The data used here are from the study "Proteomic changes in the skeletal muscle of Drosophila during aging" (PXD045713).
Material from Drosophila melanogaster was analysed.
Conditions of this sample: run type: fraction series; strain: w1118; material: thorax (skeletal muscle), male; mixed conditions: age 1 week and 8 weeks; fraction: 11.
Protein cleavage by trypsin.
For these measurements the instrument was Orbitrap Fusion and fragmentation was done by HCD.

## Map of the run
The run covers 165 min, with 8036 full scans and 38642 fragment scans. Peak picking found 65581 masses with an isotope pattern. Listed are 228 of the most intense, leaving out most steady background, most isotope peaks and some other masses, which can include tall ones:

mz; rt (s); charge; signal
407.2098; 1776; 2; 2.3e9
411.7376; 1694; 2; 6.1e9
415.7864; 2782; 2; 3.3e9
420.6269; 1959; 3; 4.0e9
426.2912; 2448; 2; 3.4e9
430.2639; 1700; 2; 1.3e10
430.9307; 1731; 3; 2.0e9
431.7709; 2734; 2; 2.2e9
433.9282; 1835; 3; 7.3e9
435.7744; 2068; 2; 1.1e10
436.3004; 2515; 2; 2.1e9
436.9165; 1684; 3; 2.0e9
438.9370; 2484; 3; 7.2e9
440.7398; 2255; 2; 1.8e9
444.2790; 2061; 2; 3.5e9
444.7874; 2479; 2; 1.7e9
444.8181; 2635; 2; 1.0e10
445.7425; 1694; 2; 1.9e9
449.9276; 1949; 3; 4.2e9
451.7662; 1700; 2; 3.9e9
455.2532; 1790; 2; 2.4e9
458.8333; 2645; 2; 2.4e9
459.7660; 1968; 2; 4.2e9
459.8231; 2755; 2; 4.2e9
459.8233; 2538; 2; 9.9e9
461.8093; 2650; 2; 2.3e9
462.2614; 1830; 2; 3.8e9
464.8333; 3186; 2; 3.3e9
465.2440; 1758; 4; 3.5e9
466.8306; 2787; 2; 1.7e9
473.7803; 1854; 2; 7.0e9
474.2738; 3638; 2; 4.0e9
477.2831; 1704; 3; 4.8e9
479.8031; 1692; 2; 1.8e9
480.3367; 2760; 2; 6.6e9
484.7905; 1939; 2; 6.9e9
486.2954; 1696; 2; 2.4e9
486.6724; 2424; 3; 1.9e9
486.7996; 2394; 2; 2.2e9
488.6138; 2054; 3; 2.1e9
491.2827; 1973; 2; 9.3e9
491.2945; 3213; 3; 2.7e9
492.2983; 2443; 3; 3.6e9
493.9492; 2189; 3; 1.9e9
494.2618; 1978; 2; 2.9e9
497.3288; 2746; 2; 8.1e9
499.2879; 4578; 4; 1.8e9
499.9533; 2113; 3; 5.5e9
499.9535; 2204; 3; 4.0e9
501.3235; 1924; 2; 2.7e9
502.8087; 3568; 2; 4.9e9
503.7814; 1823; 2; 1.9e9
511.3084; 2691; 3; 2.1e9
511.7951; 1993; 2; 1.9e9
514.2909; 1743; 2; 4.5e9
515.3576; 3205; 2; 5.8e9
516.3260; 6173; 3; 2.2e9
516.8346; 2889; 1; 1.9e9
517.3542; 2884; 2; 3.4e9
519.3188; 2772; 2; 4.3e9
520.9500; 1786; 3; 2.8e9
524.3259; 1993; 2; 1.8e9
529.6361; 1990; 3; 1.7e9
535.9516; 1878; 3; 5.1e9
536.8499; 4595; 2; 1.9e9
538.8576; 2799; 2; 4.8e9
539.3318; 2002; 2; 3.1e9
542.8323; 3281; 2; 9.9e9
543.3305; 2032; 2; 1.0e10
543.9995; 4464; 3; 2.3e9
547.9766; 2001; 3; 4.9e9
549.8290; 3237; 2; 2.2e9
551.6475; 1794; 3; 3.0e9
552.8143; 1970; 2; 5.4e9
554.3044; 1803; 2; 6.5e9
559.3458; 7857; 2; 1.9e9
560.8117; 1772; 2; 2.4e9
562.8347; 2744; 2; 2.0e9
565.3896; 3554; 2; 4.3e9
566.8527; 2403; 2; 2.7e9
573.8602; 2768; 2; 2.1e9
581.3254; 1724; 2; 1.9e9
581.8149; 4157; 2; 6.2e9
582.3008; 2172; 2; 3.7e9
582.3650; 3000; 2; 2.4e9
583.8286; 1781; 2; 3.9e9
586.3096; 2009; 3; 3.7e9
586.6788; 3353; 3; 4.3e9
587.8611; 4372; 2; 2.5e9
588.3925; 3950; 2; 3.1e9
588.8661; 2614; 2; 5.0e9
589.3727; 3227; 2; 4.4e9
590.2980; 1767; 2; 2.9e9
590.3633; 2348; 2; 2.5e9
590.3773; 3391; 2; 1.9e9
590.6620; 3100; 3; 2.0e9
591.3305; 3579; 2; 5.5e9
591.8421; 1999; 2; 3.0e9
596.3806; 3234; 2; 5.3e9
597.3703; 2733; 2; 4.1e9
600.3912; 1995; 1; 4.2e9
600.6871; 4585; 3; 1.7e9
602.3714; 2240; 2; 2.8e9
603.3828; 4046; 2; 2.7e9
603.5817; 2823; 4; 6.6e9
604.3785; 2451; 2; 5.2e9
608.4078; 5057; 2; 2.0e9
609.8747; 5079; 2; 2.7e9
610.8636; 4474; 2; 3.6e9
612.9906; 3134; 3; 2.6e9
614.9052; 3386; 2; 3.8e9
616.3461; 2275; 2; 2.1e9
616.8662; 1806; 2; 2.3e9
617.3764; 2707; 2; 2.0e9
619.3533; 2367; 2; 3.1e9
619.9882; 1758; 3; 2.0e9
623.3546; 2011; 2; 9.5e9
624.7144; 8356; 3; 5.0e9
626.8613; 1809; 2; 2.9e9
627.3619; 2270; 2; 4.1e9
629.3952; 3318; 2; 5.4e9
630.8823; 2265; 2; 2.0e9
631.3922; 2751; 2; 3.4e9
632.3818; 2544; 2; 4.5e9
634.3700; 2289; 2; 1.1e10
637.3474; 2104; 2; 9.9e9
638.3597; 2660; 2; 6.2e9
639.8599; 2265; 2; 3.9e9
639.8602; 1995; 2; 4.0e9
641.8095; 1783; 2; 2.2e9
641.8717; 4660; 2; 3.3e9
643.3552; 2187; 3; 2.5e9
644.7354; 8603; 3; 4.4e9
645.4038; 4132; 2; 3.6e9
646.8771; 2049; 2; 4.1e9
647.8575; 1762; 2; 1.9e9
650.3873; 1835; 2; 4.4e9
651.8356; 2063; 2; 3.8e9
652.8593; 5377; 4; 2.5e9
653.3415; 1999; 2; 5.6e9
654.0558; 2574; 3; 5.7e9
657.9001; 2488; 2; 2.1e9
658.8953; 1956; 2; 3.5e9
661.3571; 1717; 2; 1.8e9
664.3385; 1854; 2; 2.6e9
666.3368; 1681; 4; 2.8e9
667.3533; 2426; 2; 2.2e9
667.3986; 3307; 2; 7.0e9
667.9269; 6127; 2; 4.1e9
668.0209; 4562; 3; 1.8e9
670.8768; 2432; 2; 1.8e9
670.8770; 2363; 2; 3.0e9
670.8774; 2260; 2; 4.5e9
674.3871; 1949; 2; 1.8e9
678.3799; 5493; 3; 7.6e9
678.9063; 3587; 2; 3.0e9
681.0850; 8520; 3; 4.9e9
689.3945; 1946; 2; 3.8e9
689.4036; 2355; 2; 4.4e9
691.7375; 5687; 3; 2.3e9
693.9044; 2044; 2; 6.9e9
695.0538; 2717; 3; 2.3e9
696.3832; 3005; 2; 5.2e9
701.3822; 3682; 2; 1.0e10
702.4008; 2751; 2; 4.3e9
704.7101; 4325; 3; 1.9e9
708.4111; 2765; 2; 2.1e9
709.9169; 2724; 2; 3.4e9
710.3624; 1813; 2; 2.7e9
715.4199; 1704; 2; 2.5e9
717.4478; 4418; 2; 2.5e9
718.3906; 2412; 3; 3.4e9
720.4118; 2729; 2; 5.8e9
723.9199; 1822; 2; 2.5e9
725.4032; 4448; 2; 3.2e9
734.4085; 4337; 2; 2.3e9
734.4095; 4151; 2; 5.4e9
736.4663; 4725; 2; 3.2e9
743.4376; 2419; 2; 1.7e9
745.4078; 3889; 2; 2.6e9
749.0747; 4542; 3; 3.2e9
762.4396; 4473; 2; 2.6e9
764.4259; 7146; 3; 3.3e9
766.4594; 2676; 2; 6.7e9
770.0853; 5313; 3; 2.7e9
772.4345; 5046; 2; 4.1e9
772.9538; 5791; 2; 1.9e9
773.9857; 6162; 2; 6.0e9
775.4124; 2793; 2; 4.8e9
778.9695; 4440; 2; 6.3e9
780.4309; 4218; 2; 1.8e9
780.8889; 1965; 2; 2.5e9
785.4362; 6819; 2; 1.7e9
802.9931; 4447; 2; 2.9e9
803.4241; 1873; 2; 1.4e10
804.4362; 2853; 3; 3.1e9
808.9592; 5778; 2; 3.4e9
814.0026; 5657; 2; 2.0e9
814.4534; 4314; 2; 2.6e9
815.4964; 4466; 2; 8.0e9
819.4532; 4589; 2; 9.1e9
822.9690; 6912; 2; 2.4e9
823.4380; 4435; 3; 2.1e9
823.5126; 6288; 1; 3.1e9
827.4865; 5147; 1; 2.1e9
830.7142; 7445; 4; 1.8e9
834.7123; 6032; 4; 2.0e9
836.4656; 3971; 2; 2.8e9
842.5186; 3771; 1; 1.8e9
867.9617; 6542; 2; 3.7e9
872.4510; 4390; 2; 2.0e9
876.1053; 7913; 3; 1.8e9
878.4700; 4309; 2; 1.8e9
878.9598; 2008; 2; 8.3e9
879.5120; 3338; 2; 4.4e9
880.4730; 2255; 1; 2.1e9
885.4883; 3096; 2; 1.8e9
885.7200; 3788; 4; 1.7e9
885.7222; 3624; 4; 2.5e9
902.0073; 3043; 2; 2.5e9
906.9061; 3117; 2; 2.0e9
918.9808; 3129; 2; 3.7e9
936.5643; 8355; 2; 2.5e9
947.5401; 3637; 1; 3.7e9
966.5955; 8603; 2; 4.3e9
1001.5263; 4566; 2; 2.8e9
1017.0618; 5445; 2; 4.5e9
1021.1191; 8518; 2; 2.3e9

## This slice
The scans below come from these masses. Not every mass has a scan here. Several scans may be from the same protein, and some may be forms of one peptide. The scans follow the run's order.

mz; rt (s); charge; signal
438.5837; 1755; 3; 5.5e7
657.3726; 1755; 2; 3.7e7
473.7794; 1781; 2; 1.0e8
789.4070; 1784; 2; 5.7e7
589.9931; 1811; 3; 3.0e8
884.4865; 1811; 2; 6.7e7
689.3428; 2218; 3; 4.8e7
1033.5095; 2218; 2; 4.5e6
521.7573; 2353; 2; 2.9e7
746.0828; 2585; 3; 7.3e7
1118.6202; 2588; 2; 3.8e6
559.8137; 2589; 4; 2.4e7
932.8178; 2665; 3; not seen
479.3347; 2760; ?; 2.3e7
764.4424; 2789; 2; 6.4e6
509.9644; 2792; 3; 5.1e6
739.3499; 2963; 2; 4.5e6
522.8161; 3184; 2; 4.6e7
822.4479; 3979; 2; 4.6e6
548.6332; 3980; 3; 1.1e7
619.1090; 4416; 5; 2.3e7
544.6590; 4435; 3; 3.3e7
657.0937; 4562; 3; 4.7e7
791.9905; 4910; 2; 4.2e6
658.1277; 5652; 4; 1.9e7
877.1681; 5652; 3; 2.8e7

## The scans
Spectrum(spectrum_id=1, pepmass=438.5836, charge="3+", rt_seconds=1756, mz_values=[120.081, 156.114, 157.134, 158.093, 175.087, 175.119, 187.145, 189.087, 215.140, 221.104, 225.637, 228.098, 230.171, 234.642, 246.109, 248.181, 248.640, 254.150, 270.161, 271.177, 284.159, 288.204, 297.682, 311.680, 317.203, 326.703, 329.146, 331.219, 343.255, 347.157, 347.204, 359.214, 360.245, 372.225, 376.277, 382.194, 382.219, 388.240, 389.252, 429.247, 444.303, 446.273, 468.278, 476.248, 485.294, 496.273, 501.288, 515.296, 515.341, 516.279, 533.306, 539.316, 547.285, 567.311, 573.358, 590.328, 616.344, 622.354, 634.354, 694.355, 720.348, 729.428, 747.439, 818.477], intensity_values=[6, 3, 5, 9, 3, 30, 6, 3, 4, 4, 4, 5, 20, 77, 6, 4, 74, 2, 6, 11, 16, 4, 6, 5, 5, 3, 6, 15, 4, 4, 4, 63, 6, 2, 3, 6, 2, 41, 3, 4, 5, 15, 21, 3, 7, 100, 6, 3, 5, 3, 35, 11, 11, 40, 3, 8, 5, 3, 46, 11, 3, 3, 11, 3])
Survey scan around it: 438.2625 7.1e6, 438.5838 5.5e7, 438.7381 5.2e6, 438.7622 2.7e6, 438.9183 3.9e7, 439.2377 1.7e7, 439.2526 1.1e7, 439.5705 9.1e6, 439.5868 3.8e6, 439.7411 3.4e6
Candidates, best first: {"[TMT6plex]-EHALTSGTIR": "very high"}
Source protein: Elongin-C (EloC, Q7JWD6)
Peak identities: 158.09 (y1-NH3), 175.12 (y1), 187.15 (LT-CO internal), 189.09 (TS internal), 215.14 (LT internal), 228.10 (TSG-H2O internal), 230.17 (tag ion), 246.11 (TSG internal), 248.64 (b2^2), 271.18 (y2-NH3), 284.16 (b3^2), 288.20 (y2), 331.22 (a1), 347.16 (TSGT internal), 359.21 (b1), 372.23 (y3-NH3), 382.22 (b5-H2O^2), 389.25 (y3), 429.25 (y4-NH3), 446.27 (y4), 468.28 (a2), 496.27 (b2), 515.30 (y5-H2O), 516.28 (y5-NH3), 533.31 (y5), 539.32 (a3), 567.31 (b3), 616.34 (y6-H2O), 634.35 (y6), 729.43 (y7-H2O), 747.44 (y7), 818.48 (y8)

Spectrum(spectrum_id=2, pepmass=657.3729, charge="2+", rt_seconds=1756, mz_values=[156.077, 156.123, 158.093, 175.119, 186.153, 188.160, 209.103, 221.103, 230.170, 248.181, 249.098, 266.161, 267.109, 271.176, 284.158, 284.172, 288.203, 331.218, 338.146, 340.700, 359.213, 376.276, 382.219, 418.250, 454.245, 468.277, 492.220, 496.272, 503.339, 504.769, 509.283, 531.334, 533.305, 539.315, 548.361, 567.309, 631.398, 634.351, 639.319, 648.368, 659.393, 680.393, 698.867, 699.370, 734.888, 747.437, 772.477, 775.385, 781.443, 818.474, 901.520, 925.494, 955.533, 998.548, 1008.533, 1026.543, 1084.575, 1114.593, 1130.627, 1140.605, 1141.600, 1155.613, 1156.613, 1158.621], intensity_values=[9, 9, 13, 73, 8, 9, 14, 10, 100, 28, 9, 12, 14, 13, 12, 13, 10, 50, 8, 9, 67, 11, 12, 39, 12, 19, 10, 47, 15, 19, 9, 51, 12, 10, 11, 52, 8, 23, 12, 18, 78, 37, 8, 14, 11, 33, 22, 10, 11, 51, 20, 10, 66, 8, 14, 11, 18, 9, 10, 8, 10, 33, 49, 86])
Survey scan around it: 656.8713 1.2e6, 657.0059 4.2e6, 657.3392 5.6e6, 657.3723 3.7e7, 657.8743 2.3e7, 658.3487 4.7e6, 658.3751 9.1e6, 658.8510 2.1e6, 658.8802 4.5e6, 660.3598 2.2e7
Same neutral mass as scan 1, at another charge and at about the same time. The peaks in common include that scan's b2, b3, y1, y2, y5, y6, y7 and y8.
Candidates, best first: {"[TMT6plex]-EHALTSGTIR": "very high"}
Source protein: Elongin-C (EloC, Q7JWD6)
Peak identities: 158.09 (y1-NH3), 175.12 (y1), 209.10 (HA internal), 230.17 (tag ion), 271.18 (y2-NH3), 288.20 (y2), 331.22 (a1), 359.21 (b1), 382.22 (b5-H2O^2), 454.25 (b7-H2O^2), 468.28 (a2), 496.27 (b2), 504.77 (b8-H2O^2), 533.31 (y5), 539.32 (a3), 567.31 (b3), 634.35 (y6), 648.37 (precursor-H2O^2), 680.39 (b4), 747.44 (y7), 781.44 (b5), 818.47 (y8), 925.49 (b7), 955.53 (y9), 998.55 (a8), 1008.53 (b8-H2O), 1026.54 (b8)

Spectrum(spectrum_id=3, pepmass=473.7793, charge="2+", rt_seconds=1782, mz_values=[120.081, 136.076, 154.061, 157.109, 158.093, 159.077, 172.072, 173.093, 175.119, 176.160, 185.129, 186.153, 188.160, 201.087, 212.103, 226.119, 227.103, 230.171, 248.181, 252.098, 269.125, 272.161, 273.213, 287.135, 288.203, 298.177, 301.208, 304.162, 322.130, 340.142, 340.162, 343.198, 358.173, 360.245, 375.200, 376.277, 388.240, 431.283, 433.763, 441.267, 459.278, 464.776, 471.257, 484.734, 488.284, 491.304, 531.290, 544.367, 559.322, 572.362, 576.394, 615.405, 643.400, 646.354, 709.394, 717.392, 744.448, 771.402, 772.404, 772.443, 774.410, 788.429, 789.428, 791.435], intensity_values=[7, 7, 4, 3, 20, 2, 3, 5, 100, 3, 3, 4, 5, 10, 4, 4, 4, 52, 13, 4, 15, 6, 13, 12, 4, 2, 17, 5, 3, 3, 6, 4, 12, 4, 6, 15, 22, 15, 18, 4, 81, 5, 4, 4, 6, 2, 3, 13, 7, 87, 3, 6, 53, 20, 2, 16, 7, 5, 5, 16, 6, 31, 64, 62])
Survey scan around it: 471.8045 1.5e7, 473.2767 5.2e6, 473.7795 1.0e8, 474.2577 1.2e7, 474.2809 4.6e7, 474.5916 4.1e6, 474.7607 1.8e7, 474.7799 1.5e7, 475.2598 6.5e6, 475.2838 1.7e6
Candidates, best first: {"[TMT6plex]-ASALAER": "very high"}
Source protein: beta-N-acetylhexosaminidase (Hexo1, Q0E8H9)
Peak identities: 157.11 (y1-H2O), 158.09 (y1-NH3), 159.08 (SA internal), 173.09 (AE-CO internal), 175.12 (y1), 185.13 (AL internal), 201.09 (AE internal), 230.17 (tag ion), 272.16 (SAL internal), 273.21 (a1), 287.14 (y2-NH3), 301.21 (b1), 304.16 (y2), 343.20 (SALA internal), 358.17 (y3-NH3), 360.25 (a2), 375.20 (y3), 388.24 (b2), 431.28 (a3), 441.27 (b3-H2O), 459.28 (b3), 464.78 (precursor-H2O^2), 471.26 (y4-NH3), 488.28 (y4), 544.37 (a4), 559.32 (y5), 572.36 (b4), 615.41 (a5), 643.40 (b5), 646.35 (y6), 744.45 (a6), 772.44 (b6)

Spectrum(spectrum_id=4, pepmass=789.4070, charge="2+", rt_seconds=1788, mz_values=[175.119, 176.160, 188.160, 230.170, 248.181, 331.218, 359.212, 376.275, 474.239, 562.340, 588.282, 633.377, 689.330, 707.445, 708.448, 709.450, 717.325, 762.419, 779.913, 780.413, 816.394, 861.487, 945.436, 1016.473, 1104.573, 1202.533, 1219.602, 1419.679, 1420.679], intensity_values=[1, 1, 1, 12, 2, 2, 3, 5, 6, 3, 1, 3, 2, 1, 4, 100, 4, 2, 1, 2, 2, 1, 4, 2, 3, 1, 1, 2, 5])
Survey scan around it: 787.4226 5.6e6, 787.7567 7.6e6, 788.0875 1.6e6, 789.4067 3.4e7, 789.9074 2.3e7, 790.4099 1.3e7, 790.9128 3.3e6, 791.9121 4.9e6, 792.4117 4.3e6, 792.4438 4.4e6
Candidates, best first: {"[TMT6plex]-EDGGEVEAGEK[TMT6plex]": "very high"}
Source protein: tRNA-dihydrouridine(47) synthase [NAD(P)(+)] (Dus3, Q9VIS4)
Peak identities: 230.17 (tag ion), 331.22 (a1), 359.21 (b1), 376.28 (y1), 474.24 (b2), 562.34 (y3), 588.28 (b4), 633.38 (y4), 689.33 (a5), 717.33 (b5), 762.42 (y5), 816.39 (b6), 861.49 (y6), 945.44 (b7), 1016.47 (b8), 1104.57 (y9), 1202.53 (b10), 1219.60 (y10)

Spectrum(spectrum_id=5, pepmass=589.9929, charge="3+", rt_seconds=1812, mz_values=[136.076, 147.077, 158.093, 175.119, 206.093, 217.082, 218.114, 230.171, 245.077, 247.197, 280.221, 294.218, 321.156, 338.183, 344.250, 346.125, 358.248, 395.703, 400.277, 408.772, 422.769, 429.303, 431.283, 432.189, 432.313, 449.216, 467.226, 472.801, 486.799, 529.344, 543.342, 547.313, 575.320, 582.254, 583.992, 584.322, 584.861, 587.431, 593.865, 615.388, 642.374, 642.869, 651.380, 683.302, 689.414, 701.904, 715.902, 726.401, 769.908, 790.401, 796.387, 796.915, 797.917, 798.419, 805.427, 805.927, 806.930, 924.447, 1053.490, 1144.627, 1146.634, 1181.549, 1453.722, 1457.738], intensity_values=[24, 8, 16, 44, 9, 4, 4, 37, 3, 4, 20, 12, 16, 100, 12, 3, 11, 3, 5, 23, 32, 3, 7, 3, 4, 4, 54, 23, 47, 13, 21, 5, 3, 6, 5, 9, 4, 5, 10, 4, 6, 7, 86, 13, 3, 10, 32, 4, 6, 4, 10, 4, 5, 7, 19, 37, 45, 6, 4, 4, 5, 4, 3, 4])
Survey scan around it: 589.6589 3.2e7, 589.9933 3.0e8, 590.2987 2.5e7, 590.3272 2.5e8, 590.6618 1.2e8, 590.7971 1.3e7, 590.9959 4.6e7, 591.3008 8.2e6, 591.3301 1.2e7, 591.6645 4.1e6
Candidates, best first: {"[TMT6plex]-K[TMT6plex]QEQLTDEYR": "very high"}
Source protein: Glutathione S transferase T1 (GstT1, Q7K0B6)
Peak identities: 136.08 (imm. Y), 158.09 (y1-NH3), 175.12 (y1), 217.08 (TD internal), 230.17 (tag ion), 245.08 (DE internal), 294.22 (b1^2), 321.16 (y2-NH3), 338.18 (y2), 346.13 (TDE internal), 358.25 (b2^2), 422.77 (b3^2), 449.22 (y3-H2O), 467.23 (y3), 486.80 (b4^2), 543.34 (b5^2), 582.25 (y4), 583.99 (precursor-H2O^3), 584.32 (precursor-NH3^3), 584.86 (b6-H2O^2), 587.43 (b1), 593.87 (b6^2), 642.37 (b7-H2O^2), 642.87 (b7-NH3^2), 651.38 (b7^2), 683.30 (y5), 715.90 (b8^2), 796.39 (y6), 924.45 (y7), 1053.49 (y8), 1181.55 (y9)

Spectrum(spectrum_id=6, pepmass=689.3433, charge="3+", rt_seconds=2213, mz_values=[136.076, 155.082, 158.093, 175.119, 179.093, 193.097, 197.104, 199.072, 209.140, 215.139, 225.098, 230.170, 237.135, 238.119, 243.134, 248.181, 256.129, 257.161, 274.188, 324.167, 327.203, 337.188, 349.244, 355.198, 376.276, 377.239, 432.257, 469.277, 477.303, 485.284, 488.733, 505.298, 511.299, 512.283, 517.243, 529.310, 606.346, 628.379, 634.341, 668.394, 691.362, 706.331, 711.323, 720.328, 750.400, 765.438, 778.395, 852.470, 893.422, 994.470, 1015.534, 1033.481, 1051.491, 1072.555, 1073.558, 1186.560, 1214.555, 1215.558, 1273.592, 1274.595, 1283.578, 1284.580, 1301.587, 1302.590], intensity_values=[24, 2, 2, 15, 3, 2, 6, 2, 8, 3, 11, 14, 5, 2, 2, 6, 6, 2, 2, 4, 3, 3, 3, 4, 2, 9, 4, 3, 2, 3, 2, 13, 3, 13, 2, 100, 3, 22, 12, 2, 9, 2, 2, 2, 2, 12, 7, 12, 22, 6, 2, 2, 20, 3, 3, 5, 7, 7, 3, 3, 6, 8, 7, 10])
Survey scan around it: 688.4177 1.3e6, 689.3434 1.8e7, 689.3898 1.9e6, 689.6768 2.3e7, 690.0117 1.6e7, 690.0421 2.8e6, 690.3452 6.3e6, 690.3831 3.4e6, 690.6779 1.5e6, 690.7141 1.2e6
Candidates, best first: {"[TMT6plex]-FQEGSDTGYSHVPGTVR": "very high"}
Source protein: FI24119p1 (CG9509-RA, T1W1X8)
Peak identities: 136.08 (imm. Y), 155.08 (PG internal), 158.09 (y1-NH3), 175.12 (y1), 197.10 (SH-CO internal), 209.14 (HV-CO internal), 225.10 (SH internal), 230.17 (tag ion), 237.14 (HV internal), 238.12 (PGT-H2O internal), 256.13 (PGT internal), 257.16 (y2-NH3), 274.19 (y2), 324.17 (SHV internal), 349.24 (a1), 355.20 (VPGT internal), 377.24 (b1), 432.26 (y4), 477.30 (a2), 505.30 (b2), 511.30 (y5-H2O), 512.28 (y5-NH3), 529.31 (y5), 606.35 (a3), 628.38 (y6), 634.34 (b3), 691.36 (b4), 750.40 (a5), 765.44 (y7), 778.40 (b5), 852.47 (y8), 893.42 (b6), 994.47 (b7), 1015.53 (y9), 1033.48 (b8-H2O), 1051.49 (b8), 1072.56 (y10), 1073.56 (y10+i), 1186.56 (a9), 1214.56 (b9), 1215.56 (b9+i), 1273.59 (a10), 1274.60 (a10+i), 1283.58 (b10-H2O), 1284.58 (b10-H2O+i), 1301.59 (b10), 1302.59 (b10+i)

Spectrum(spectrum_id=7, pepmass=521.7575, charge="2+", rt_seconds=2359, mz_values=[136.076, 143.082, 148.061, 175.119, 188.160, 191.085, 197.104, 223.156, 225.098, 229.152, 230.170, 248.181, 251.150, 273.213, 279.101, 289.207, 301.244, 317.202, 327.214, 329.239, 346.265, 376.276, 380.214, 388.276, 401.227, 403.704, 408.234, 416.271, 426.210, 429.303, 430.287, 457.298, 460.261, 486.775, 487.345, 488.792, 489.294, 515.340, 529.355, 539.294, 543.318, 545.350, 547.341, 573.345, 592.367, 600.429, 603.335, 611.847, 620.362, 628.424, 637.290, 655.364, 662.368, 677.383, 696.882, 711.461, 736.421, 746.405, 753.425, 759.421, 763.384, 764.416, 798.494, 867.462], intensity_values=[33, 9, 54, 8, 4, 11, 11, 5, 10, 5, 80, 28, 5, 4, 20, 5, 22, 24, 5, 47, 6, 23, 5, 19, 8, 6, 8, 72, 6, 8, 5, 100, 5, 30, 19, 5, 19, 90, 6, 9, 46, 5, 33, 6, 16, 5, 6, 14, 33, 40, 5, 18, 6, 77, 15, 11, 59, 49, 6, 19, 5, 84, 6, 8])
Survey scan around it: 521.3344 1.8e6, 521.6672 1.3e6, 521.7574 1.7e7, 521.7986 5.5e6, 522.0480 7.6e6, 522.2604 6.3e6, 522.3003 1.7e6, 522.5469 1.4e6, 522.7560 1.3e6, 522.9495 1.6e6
Candidates, best first: {"[TMT6plex]-VQYGSME": "very high"}
Source protein: FI16632p1 (CG32225-RA, H0RNE8)
Peak identities: 136.08 (imm. Y), 148.06 (y1), 230.17 (tag ion), 279.10 (y2), 301.24 (a1), 329.24 (b1), 429.30 (a2), 457.30 (b2), 592.37 (a3), 603.34 (b3-NH3), 620.36 (b3), 677.38 (b4), 736.42 (a5), 746.41 (b5-H2O), 764.42 (b5)

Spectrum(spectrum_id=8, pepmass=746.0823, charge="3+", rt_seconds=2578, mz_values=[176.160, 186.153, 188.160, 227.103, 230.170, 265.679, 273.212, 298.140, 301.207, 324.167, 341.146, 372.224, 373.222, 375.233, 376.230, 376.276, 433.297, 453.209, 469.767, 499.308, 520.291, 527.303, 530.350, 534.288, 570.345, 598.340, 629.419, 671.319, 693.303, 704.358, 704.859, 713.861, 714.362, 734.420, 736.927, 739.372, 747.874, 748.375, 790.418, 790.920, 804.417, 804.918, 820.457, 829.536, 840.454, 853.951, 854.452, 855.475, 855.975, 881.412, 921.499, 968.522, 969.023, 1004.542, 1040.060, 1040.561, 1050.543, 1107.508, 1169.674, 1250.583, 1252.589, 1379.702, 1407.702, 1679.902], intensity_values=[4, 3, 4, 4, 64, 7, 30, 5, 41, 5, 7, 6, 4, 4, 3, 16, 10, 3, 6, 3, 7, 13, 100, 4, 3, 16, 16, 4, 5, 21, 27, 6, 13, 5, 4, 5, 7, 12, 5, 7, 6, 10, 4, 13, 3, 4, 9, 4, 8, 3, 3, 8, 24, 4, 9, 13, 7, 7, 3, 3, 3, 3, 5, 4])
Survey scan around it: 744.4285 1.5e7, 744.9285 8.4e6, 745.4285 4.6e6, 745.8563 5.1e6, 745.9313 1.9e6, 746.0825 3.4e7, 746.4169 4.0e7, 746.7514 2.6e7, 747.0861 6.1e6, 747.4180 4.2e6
Candidates, best first: {"[TMT6plex]-APEAPSREPGADSIVPGK[TMT6plex]": "very high"}
Source protein: Charged multivesicular body protein 5 (Vps60, Q9VVI9)
Peak identities: 227.10 (PE internal), 230.17 (tag ion), 265.68 (y3^2), 273.21 (a1), 298.14 (PEA internal), 301.21 (b1), 341.15 (PGAD internal), 376.28 (y1), 433.30 (y2), 469.77 (b7^2), 499.31 (a3), 527.30 (b3), 530.35 (y3), 534.29 (b8^2), 570.35 (a4), 598.34 (b4), 629.42 (y4), 704.36 (b12^2), 704.86 (b12^2+i), 747.87 (b13^2), 748.38 (b13^2+i), 804.42 (b14^2), 804.92 (b14^2+i), 829.54 (y6), 853.95 (b15^2), 855.48 (y15^2), 921.50 (b7-NH3), 968.52 (y17^2), 1050.54 (b8-NH3), 1169.67 (y10), 1407.70 (b12)

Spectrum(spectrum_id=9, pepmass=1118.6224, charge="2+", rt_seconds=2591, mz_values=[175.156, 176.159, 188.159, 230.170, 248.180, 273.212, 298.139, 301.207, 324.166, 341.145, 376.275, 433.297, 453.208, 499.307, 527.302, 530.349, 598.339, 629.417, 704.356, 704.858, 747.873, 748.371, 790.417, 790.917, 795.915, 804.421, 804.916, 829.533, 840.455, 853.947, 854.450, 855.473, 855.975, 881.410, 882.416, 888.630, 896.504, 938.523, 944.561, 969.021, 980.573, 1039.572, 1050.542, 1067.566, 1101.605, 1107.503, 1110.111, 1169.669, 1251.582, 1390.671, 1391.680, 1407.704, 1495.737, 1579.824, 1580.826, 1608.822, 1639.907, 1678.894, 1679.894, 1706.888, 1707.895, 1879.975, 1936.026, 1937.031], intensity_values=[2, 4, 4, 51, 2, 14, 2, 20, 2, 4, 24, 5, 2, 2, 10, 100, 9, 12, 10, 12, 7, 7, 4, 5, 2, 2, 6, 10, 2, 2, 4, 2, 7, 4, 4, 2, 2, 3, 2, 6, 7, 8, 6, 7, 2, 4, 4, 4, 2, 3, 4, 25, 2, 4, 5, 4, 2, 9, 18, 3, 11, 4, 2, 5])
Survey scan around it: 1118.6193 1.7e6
The same neutral mass as scan 8, at another charge and at about the same time. Recurring here: scan 8's b15^2, y1, y2, y3, y4, y6, y10 and y15^2.
Candidates, best first: {"[TMT6plex]-APEAPSREPGADSIVPGK[TMT6plex]": "very high"}
Source protein: Charged multivesicular body protein 5 (Vps60, Q9VVI9)
Peak identities: 230.17 (tag ion), 273.21 (a1), 298.14 (PEA internal), 301.21 (b1), 341.15 (PGAD internal), 376.28 (y1), 433.30 (y2), 499.31 (a3), 527.30 (b3), 530.35 (y3), 598.34 (b4), 629.42 (y4), 704.36 (b12^2), 704.86 (b12^2+i), 747.87 (b13^2), 748.37 (b13^2+i), 804.42 (b14^2), 829.53 (y6), 853.95 (b15^2), 855.47 (y15^2), 938.52 (b7), 944.56 (y7), 1039.57 (a8), 1050.54 (b8-NH3), 1067.57 (b8), 1110.11 (precursor-NH3^2), 1169.67 (y10), 1390.67 (b12-NH3), 1391.68 (b12-NH3+i), 1407.70 (b12), 1678.89 (a15), 1706.89 (b15), 1936.03 (y17)

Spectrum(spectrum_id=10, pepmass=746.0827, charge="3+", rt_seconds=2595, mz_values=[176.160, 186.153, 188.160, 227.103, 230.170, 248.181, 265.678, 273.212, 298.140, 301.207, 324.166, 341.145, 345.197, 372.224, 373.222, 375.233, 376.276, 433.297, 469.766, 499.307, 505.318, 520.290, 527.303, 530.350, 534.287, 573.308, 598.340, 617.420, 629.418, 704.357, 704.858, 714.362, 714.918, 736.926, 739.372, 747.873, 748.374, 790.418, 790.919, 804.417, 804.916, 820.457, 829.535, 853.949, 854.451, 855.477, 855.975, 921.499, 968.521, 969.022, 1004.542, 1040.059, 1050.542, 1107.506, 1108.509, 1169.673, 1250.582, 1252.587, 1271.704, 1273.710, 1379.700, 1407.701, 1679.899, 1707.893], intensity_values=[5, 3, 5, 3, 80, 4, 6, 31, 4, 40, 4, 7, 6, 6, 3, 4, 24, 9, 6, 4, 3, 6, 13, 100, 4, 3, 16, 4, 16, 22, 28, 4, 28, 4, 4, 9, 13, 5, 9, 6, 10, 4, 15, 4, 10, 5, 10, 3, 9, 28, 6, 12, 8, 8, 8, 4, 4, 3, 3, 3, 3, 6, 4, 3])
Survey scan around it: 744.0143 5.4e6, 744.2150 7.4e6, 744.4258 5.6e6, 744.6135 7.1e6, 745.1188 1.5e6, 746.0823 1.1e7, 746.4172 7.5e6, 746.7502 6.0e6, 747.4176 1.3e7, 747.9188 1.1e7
The same precursor as scan 8 and at about the same time. Shared peaks include that scan's y2, y3, y3^2, y4, y6, y10, y15^2 and y17^2.
Candidates, best first: {"[TMT6plex]-APEAPSREPGADSIVPGK[TMT6plex]": "very high"}
Source protein: Charged multivesicular body protein 5 (Vps60, Q9VVI9)
Peak identities: 227.10 (PE internal), 230.17 (tag ion), 265.68 (y3^2), 273.21 (a1), 298.14 (PEA internal), 301.21 (b1), 341.15 (PGAD internal), 376.28 (y1), 433.30 (y2), 469.77 (b7^2), 499.31 (a3), 527.30 (b3), 530.35 (y3), 534.29 (b8^2), 598.34 (b4), 629.42 (y4), 704.36 (b12^2), 704.86 (b12^2+i), 747.87 (b13^2), 748.37 (b13^2+i), 804.42 (b14^2), 804.92 (b14^2+i), 829.54 (y6), 853.95 (b15^2), 855.48 (y15^2), 921.50 (b7-NH3), 968.52 (y17^2), 1050.54 (b8-NH3), 1169.67 (y10), 1407.70 (b12)

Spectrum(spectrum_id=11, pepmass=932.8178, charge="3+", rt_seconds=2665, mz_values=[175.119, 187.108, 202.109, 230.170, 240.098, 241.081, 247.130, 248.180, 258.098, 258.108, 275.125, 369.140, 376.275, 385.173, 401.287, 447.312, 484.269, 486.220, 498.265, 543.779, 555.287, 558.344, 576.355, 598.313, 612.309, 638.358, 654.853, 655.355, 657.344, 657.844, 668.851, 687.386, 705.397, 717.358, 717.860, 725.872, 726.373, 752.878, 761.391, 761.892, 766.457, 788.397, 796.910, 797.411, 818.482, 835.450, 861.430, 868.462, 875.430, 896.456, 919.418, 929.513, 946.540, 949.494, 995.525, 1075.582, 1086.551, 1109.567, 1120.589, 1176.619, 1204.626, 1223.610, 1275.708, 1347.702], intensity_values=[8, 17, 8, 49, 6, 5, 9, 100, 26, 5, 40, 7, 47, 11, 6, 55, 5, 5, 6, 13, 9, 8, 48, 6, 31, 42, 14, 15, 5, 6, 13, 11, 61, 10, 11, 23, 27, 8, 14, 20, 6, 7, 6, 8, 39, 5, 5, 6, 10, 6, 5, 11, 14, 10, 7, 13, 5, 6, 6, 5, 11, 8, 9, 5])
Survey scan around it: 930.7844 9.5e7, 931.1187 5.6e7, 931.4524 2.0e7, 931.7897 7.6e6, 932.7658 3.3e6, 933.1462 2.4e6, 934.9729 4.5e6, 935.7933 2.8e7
Candidates, best first: {"[TMT6plex]-HHQTYVNNLNAAEEQLEEAK[TMT6plex]": "very high"}
Source protein: Superoxide dismutase [Mn], mitochondrial (Sod2, Q00637)
Peak identities: 230.17 (tag ion), 240.10 (EQ-H2O internal), 258.11 (EQ internal), 376.28 (y1), 447.31 (y2), 498.27 (b6^2), 555.29 (b7^2), 558.34 (y3-H2O), 576.36 (y3), 612.31 (b8^2), 668.85 (b9^2), 687.39 (y4-H2O), 705.40 (y4), 717.36 (b10-NH3^2), 717.86 (b10-NH3^2+i), 725.87 (b10^2), 726.37 (b10^2+i), 752.88 (b11-NH3^2), 761.39 (b11^2), 761.89 (b11^2+i), 788.40 (b12-NH3^2), 796.91 (b12^2), 797.41 (b12^2+i), 818.48 (y5), 861.43 (b13^2), 868.46 (a5), 896.46 (b5), 929.51 (y6-NH3), 946.54 (y6), 995.53 (b6), 1075.58 (y7), 1109.57 (b7), 1204.63 (y8), 1223.61 (b8)

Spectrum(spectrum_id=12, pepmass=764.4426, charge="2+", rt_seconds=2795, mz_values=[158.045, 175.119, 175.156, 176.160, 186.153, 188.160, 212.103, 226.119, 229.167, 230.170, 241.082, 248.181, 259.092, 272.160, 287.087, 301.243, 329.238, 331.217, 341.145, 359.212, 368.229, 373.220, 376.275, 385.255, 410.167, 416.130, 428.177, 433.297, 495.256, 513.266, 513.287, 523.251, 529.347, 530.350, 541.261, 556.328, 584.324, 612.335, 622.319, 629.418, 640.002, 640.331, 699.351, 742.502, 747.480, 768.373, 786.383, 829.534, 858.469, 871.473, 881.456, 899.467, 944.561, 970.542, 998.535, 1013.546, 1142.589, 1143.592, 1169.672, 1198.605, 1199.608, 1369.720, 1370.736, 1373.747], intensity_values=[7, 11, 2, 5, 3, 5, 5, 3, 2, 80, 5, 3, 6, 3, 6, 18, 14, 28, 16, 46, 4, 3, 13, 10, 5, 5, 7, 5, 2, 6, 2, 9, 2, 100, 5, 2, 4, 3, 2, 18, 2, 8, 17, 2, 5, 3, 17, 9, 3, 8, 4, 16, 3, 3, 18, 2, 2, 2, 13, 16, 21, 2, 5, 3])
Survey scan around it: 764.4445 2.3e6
Relative to scan 8, this peptide measures about 708.35 Da lighter. Shared peaks include scan 8's y1, y2, y3, y4, y6 and y10. Shifted by that mass: that scan's b12 to 699.35 (b5 here).
Candidates, best first: {"[TMT6plex]-EPGADSIVPGK[TMT6plex]": "very high"}
Source protein: Charged multivesicular body protein 5 (Vps60, Q9VVI9)
Peak identities: 226.12 (PGA internal), 230.17 (tag ion), 331.22 (a1), 341.15 (PGAD internal), 359.21 (b1), 376.28 (y1), 428.18 (PGADS internal), 433.30 (y2), 513.29 (b3), 530.35 (y3), 541.26 (PGADSI internal), 556.33 (a4), 584.32 (b4), 629.42 (y4), 699.35 (b5), 742.50 (y5), 768.37 (b6-H2O), 786.38 (b6), 829.53 (y6), 871.47 (a7), 881.46 (b7-H2O), 899.47 (b7), 944.56 (y7), 970.54 (a8), 998.54 (b8), 1169.67 (y10)
Probably mixed in: [TMT6plex]-VPNESGSLEPLR, charge 2, m/z 763.92; its peaks: 175.12 (y1), 385.26 (y3), 858.47 (y8), 1013.55 (b8), 1142.59 (b9), 1198.61 (y11)

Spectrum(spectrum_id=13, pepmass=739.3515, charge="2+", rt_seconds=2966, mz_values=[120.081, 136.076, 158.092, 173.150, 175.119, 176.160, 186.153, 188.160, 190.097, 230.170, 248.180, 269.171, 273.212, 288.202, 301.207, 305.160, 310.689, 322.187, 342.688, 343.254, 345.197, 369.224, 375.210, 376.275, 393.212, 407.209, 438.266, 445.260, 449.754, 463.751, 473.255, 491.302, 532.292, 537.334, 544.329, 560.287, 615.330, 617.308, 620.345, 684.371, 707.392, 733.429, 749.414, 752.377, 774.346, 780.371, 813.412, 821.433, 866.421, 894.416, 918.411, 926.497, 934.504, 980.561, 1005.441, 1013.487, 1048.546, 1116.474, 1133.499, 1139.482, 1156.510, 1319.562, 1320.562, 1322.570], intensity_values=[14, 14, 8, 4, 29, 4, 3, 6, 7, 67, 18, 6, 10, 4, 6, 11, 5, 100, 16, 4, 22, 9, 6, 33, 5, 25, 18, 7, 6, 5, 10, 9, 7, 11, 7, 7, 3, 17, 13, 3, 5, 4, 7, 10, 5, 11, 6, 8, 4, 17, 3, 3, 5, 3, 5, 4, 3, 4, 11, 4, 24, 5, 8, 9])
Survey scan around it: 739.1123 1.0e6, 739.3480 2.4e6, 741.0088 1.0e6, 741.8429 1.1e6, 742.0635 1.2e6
Candidates, best first: {"[TMT6plex]-DQSGYNFDFR": "very high"}
Source protein: GH12701p (CG13256, Q9VPA1)
Peak identities: 120.08 (imm. F), 136.08 (imm. Y), 158.09 (y1-NH3), 175.12 (y1), 230.17 (tag ion), 305.16 (y2-NH3), 322.19 (y2), 345.20 (b1), 445.26 (a2), 473.26 (b2), 532.29 (a3), 560.29 (b3), 617.31 (b4), 752.38 (a5), 780.37 (b5), 866.42 (a6), 894.42 (b6), 918.41 (y7), 1005.44 (y8), 1116.47 (y9-NH3), 1133.50 (y9), 1139.48 (b8-NH3), 1156.51 (b8)

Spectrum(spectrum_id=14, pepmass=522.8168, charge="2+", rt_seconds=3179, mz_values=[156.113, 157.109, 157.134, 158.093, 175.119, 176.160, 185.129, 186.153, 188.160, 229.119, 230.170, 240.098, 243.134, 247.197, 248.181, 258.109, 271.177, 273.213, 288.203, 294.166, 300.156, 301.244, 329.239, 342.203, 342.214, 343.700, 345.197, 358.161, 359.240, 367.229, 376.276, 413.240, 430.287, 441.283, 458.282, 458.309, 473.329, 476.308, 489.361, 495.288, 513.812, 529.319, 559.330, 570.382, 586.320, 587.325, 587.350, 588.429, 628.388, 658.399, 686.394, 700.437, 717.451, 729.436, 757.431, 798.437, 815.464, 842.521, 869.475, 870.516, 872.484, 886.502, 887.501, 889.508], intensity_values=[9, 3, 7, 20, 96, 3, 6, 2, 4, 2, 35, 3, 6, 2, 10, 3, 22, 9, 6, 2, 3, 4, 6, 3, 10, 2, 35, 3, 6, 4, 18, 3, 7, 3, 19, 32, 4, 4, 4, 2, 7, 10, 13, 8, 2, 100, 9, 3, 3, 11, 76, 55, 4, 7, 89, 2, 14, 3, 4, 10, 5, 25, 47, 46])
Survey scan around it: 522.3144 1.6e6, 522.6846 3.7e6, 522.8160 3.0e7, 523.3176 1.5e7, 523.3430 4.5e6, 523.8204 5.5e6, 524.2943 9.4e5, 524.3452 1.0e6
Candidates, best first: {"[TMT6plex]-DLEVALR": "very high"}
Source protein: MOB kinase activator-like 2 (Mob2, Q8IQG1)
Peak identities: 157.11 (y1-H2O), 157.13 (AL-CO internal), 158.09 (y1-NH3), 175.12 (y1), 185.13 (AL internal), 229.12 (EV internal), 230.17 (tag ion), 243.13 (LE internal), 271.18 (y2-NH3), 288.20 (y2), 300.16 (EVA internal), 342.20 (LEV internal), 342.21 (y3-NH3), 345.20 (b1), 359.24 (y3), 413.24 (LEVA internal), 430.29 (a2), 441.28 (y4-NH3), 458.28 (b2), 458.31 (y4), 513.81 (precursor-H2O^2), 559.33 (a3), 587.33 (b3), 587.35 (y5), 658.40 (a4), 686.39 (b4), 700.44 (y6), 729.44 (a5), 757.43 (b5), 842.52 (a6), 870.52 (b6)

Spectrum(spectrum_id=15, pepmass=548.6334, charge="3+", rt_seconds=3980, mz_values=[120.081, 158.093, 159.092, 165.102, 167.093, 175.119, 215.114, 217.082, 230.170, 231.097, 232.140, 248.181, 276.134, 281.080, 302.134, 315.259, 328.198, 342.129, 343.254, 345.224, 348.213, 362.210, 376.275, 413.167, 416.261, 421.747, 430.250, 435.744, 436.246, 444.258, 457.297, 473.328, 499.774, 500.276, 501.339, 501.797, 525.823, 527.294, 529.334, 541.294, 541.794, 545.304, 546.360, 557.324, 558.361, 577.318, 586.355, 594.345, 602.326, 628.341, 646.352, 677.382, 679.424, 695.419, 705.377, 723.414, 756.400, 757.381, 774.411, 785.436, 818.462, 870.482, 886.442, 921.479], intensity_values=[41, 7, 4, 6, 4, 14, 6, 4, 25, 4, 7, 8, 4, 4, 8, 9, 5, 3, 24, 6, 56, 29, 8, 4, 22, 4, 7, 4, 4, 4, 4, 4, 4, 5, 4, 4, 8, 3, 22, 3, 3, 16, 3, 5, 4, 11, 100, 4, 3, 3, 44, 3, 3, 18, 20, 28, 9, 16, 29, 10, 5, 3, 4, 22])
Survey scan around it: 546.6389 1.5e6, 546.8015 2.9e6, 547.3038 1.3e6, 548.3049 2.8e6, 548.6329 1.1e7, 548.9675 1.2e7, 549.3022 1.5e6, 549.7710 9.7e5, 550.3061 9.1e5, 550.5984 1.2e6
Candidates, best first: {"[TMT6plex]-LWGHFQTEALGR": "very high"}
Source protein: beta-N-acetylhexosaminidase (Hexo1, Q0E8H9)
Peak identities: 120.08 (imm. F), 158.09 (y1-NH3), 159.09 (imm. W), 175.12 (y1), 215.11 (y2-NH3), 230.17 (tag ion), 231.10 (TE internal), 232.14 (y2), 276.13 (FQ internal), 302.13 (TEA internal), 315.26 (a1), 328.20 (y3-NH3), 343.25 (b1), 345.22 (y3), 362.21 (b4^2), 416.26 (y4), 435.74 (b5^2), 436.25 (b5^2+i), 499.77 (b6^2), 500.28 (b6^2+i), 501.34 (a2), 527.29 (y5-H2O), 529.33 (b2), 541.29 (b7-H2O^2), 541.79 (b7-H2O^2+i), 545.30 (y5), 558.36 (a3), 586.36 (b3), 628.34 (y6-H2O), 646.35 (y6), 695.42 (a4), 723.41 (b4), 756.40 (y7-H2O), 757.38 (y7-NH3), 774.41 (y7), 870.48 (b5), 921.48 (y8)

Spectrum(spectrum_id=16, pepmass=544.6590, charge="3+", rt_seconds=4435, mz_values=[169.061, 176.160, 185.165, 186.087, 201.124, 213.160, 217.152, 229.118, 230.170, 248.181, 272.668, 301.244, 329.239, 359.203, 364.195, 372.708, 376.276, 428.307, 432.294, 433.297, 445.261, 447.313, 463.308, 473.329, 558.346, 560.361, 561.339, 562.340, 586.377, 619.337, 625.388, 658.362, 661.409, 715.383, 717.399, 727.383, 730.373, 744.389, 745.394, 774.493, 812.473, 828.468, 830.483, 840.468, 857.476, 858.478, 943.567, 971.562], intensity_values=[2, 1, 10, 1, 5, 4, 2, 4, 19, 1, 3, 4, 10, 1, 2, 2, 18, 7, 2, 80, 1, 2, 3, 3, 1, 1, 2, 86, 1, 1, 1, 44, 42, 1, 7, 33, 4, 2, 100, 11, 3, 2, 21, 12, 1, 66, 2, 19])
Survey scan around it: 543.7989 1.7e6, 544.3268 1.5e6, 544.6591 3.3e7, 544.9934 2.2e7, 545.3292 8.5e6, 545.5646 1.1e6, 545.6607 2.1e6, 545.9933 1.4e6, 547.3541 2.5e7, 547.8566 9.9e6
Candidates, best first: {"[TMT6plex]-VVDDSILVEGK[TMT6plex]": "very high"}
Source protein: Heat shock protein 26 (Hsp26, P02517)
Peak identities: 185.17 (LV-CO internal), 201.12 (SI internal), 213.16 (LV internal), 217.15 (y2^2), 229.12 (VE internal), 230.17 (tag ion), 272.67 (y3-H2O^2), 301.24 (a1), 329.24 (b1), 376.28 (y1), 428.31 (b2), 433.30 (y2), 562.34 (y3), 658.36 (b4), 661.41 (y4), 717.40 (a5), 727.38 (b5-H2O), 745.39 (b5), 774.49 (y5), 830.48 (a6), 840.47 (b6-H2O), 858.48 (b6), 943.57 (a7), 971.56 (b7)

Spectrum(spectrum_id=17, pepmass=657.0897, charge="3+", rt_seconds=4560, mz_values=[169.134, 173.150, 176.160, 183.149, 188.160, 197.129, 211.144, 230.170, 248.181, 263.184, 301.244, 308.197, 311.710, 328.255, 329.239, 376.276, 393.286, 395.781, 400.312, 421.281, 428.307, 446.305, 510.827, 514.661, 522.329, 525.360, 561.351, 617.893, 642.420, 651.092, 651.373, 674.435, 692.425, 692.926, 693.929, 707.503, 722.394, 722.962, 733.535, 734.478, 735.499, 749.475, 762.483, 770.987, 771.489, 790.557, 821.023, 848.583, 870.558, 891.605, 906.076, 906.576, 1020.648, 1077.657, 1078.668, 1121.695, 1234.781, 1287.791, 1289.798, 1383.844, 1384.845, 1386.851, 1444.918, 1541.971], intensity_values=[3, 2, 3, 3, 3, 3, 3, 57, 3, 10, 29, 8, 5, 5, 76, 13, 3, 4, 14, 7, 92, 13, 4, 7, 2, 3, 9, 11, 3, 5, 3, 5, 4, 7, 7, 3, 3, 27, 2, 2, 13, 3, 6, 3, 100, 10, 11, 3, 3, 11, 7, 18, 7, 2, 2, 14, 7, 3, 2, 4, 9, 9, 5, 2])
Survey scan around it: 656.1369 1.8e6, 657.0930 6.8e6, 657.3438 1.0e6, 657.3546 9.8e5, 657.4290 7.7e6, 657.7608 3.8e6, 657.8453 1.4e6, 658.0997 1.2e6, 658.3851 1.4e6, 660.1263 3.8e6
Candidates, best first: unknown

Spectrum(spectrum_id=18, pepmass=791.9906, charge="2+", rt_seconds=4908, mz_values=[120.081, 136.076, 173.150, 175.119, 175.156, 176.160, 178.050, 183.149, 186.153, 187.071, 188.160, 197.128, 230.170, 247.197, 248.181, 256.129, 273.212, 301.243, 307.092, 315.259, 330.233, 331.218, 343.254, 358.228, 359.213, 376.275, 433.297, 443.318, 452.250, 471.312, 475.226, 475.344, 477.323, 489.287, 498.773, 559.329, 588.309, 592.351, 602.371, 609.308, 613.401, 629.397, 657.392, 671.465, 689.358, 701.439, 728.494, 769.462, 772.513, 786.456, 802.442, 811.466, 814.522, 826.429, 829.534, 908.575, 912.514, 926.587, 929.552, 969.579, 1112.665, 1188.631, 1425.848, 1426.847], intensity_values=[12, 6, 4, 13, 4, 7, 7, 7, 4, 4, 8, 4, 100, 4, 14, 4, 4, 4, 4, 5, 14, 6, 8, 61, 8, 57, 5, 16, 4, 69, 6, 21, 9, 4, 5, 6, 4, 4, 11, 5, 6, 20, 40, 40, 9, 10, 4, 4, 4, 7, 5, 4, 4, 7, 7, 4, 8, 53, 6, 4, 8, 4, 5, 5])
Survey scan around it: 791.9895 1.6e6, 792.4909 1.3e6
Candidates, best first: {"[TMT6plex]-QLWPGTPVVK[TMT6plex]": "very high"}
Source protein: RE21313p (CG5199, Q8SXU1)
Peak identities: 197.13 (PV internal), 230.17 (tag ion), 256.13 (PGT internal), 330.23 (a1), 358.23 (b1), 376.28 (y1), 443.32 (a2), 452.25 (PGTPV internal), 471.31 (b2), 475.34 (y2), 629.40 (a3), 657.39 (b3), 671.47 (y4), 772.51 (y5), 811.47 (b5), 829.53 (y6), 908.58 (y7-H2O), 912.51 (b6), 926.59 (y7), 1112.67 (y8)

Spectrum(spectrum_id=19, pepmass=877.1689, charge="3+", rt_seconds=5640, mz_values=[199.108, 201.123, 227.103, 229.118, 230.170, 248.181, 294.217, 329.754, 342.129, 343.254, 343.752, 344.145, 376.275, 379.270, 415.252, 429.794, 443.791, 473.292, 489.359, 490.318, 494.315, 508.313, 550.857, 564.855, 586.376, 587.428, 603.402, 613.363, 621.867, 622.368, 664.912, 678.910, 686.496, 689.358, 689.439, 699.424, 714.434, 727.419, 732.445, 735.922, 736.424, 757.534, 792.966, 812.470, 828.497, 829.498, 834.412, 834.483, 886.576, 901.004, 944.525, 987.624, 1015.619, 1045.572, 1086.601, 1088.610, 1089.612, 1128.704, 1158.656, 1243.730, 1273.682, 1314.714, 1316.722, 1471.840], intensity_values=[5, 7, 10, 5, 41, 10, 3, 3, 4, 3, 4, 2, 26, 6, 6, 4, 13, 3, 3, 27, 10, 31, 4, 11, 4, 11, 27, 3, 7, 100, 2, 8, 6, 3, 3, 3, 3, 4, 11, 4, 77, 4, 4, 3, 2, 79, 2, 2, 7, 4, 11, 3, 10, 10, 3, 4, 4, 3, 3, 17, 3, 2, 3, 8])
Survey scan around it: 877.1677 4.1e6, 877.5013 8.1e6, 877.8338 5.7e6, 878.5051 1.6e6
Candidates, best first: {"[TMT6plex]-K[TMT6plex]VAEELDIDLTDPELNK[TMT6plex]": "very high"}
Source protein: Igloo, isoform A (igl, Q7JPS2)
Peak identities: 199.11 (PE-CO internal), 201.12 (LD-CO internal), 227.10 (PE internal), 229.12 (LD internal), 230.17 (tag ion), 294.22 (b1^2), 342.13 (DPE internal), 343.75 (b2^2), 344.15 (DID internal), 376.28 (y1), 379.27 (b3^2), 415.25 (y5^2), 443.79 (b4^2), 473.29 (y2-NH3), 490.32 (y2), 508.31 (b5^2), 564.86 (b6^2), 586.38 (y3-NH3), 587.43 (b1), 603.40 (y3), 613.36 (b7-H2O^2), 622.37 (b7^2), 678.91 (b8^2), 686.50 (b2), 714.43 (y4-H2O), 727.42 (b9-H2O^2), 732.45 (y4), 736.42 (b9^2), 757.53 (b3), 792.97 (b10^2), 812.47 (y5-NH3), 829.50 (y5), 834.48 (b11-H2O^2), 886.58 (b4), 901.00 (b12^2), 944.53 (y6), 987.62 (a5), 1015.62 (b5), 1045.57 (y7), 1128.70 (b6), 1158.66 (y8), 1243.73 (b7), 1273.68 (y9), 1471.84 (b9)

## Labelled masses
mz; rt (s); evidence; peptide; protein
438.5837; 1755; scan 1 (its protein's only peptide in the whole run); [TMT6plex]-EHALTSGTIR; EloC (rests on one peptide)
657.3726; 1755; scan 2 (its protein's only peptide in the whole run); [TMT6plex]-EHALTSGTIR; EloC (rests on one peptide)
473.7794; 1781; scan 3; [TMT6plex]-ASALAER; Hexo1
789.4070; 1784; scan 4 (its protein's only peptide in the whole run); [TMT6plex]-EDGGEVEAGEK[TMT6plex]; Dus3 (rests on one peptide)
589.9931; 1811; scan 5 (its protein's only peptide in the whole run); [TMT6plex]-K[TMT6plex]QEQLTDEYR; GstT1 (rests on one peptide)
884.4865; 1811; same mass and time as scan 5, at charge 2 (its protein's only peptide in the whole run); [TMT6plex]-K[TMT6plex]QEQLTDEYR; GstT1 (rests on one peptide)
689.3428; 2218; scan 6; [TMT6plex]-FQEGSDTGYSHVPGTVR; FI24119p1 (T1W1X8)
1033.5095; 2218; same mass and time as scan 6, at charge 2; [TMT6plex]-FQEGSDTGYSHVPGTVR; FI24119p1 (T1W1X8)
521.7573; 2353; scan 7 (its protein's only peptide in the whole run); [TMT6plex]-VQYGSME; FI16632p1 (H0RNE8) (rests on one peptide)
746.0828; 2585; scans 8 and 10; [TMT6plex]-APEAPSREPGADSIVPGK[TMT6plex]; Vps60
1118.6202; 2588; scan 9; [TMT6plex]-APEAPSREPGADSIVPGK[TMT6plex]; Vps60
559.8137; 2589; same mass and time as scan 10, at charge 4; [TMT6plex]-APEAPSREPGADSIVPGK[TMT6plex]; Vps60
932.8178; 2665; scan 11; [TMT6plex]-HHQTYVNNLNAAEEQLEEAK[TMT6plex]; Sod2
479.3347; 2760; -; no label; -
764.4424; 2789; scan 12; [TMT6plex]-EPGADSIVPGK[TMT6plex]; Vps60
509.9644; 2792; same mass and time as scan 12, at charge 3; [TMT6plex]-EPGADSIVPGK[TMT6plex]; Vps60
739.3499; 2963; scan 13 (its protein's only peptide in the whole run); [TMT6plex]-DQSGYNFDFR; GH12701p (Q9VPA1) (rests on one peptide)
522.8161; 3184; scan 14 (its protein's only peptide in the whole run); [TMT6plex]-DLEVALR; Mob2 (rests on one peptide)
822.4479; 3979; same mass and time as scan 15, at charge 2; [TMT6plex]-LWGHFQTEALGR; Hexo1
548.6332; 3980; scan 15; [TMT6plex]-LWGHFQTEALGR; Hexo1
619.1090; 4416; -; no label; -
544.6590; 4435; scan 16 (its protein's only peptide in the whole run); [TMT6plex]-VVDDSILVEGK[TMT6plex]; Hsp26 (rests on one peptide)
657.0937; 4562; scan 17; no label; -
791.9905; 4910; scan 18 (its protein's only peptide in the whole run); [TMT6plex]-QLWPGTPVVK[TMT6plex]; RE21313p (Q8SXU1) (rests on one peptide)
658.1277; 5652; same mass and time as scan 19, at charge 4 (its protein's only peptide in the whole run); [TMT6plex]-K[TMT6plex]VAEELDIDLTDPELNK[TMT6plex]; igl (rests on one peptide)
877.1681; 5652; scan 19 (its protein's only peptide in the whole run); [TMT6plex]-K[TMT6plex]VAEELDIDLTDPELNK[TMT6plex]; igl (rests on one peptide)

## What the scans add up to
- Scans 3 and 15: 2 peptides of beta-N-acetylhexosaminidase (Hexo1, Q0E8H9). These scans cover residues 403-414 and 546-552 of its 622 residues.
- Scans 8, 9, 10 and 12: 2 peptides of Charged multivesicular body protein 5 (Vps60, Q9VVI9). These scans cover residues 189-206 of its 226 residues.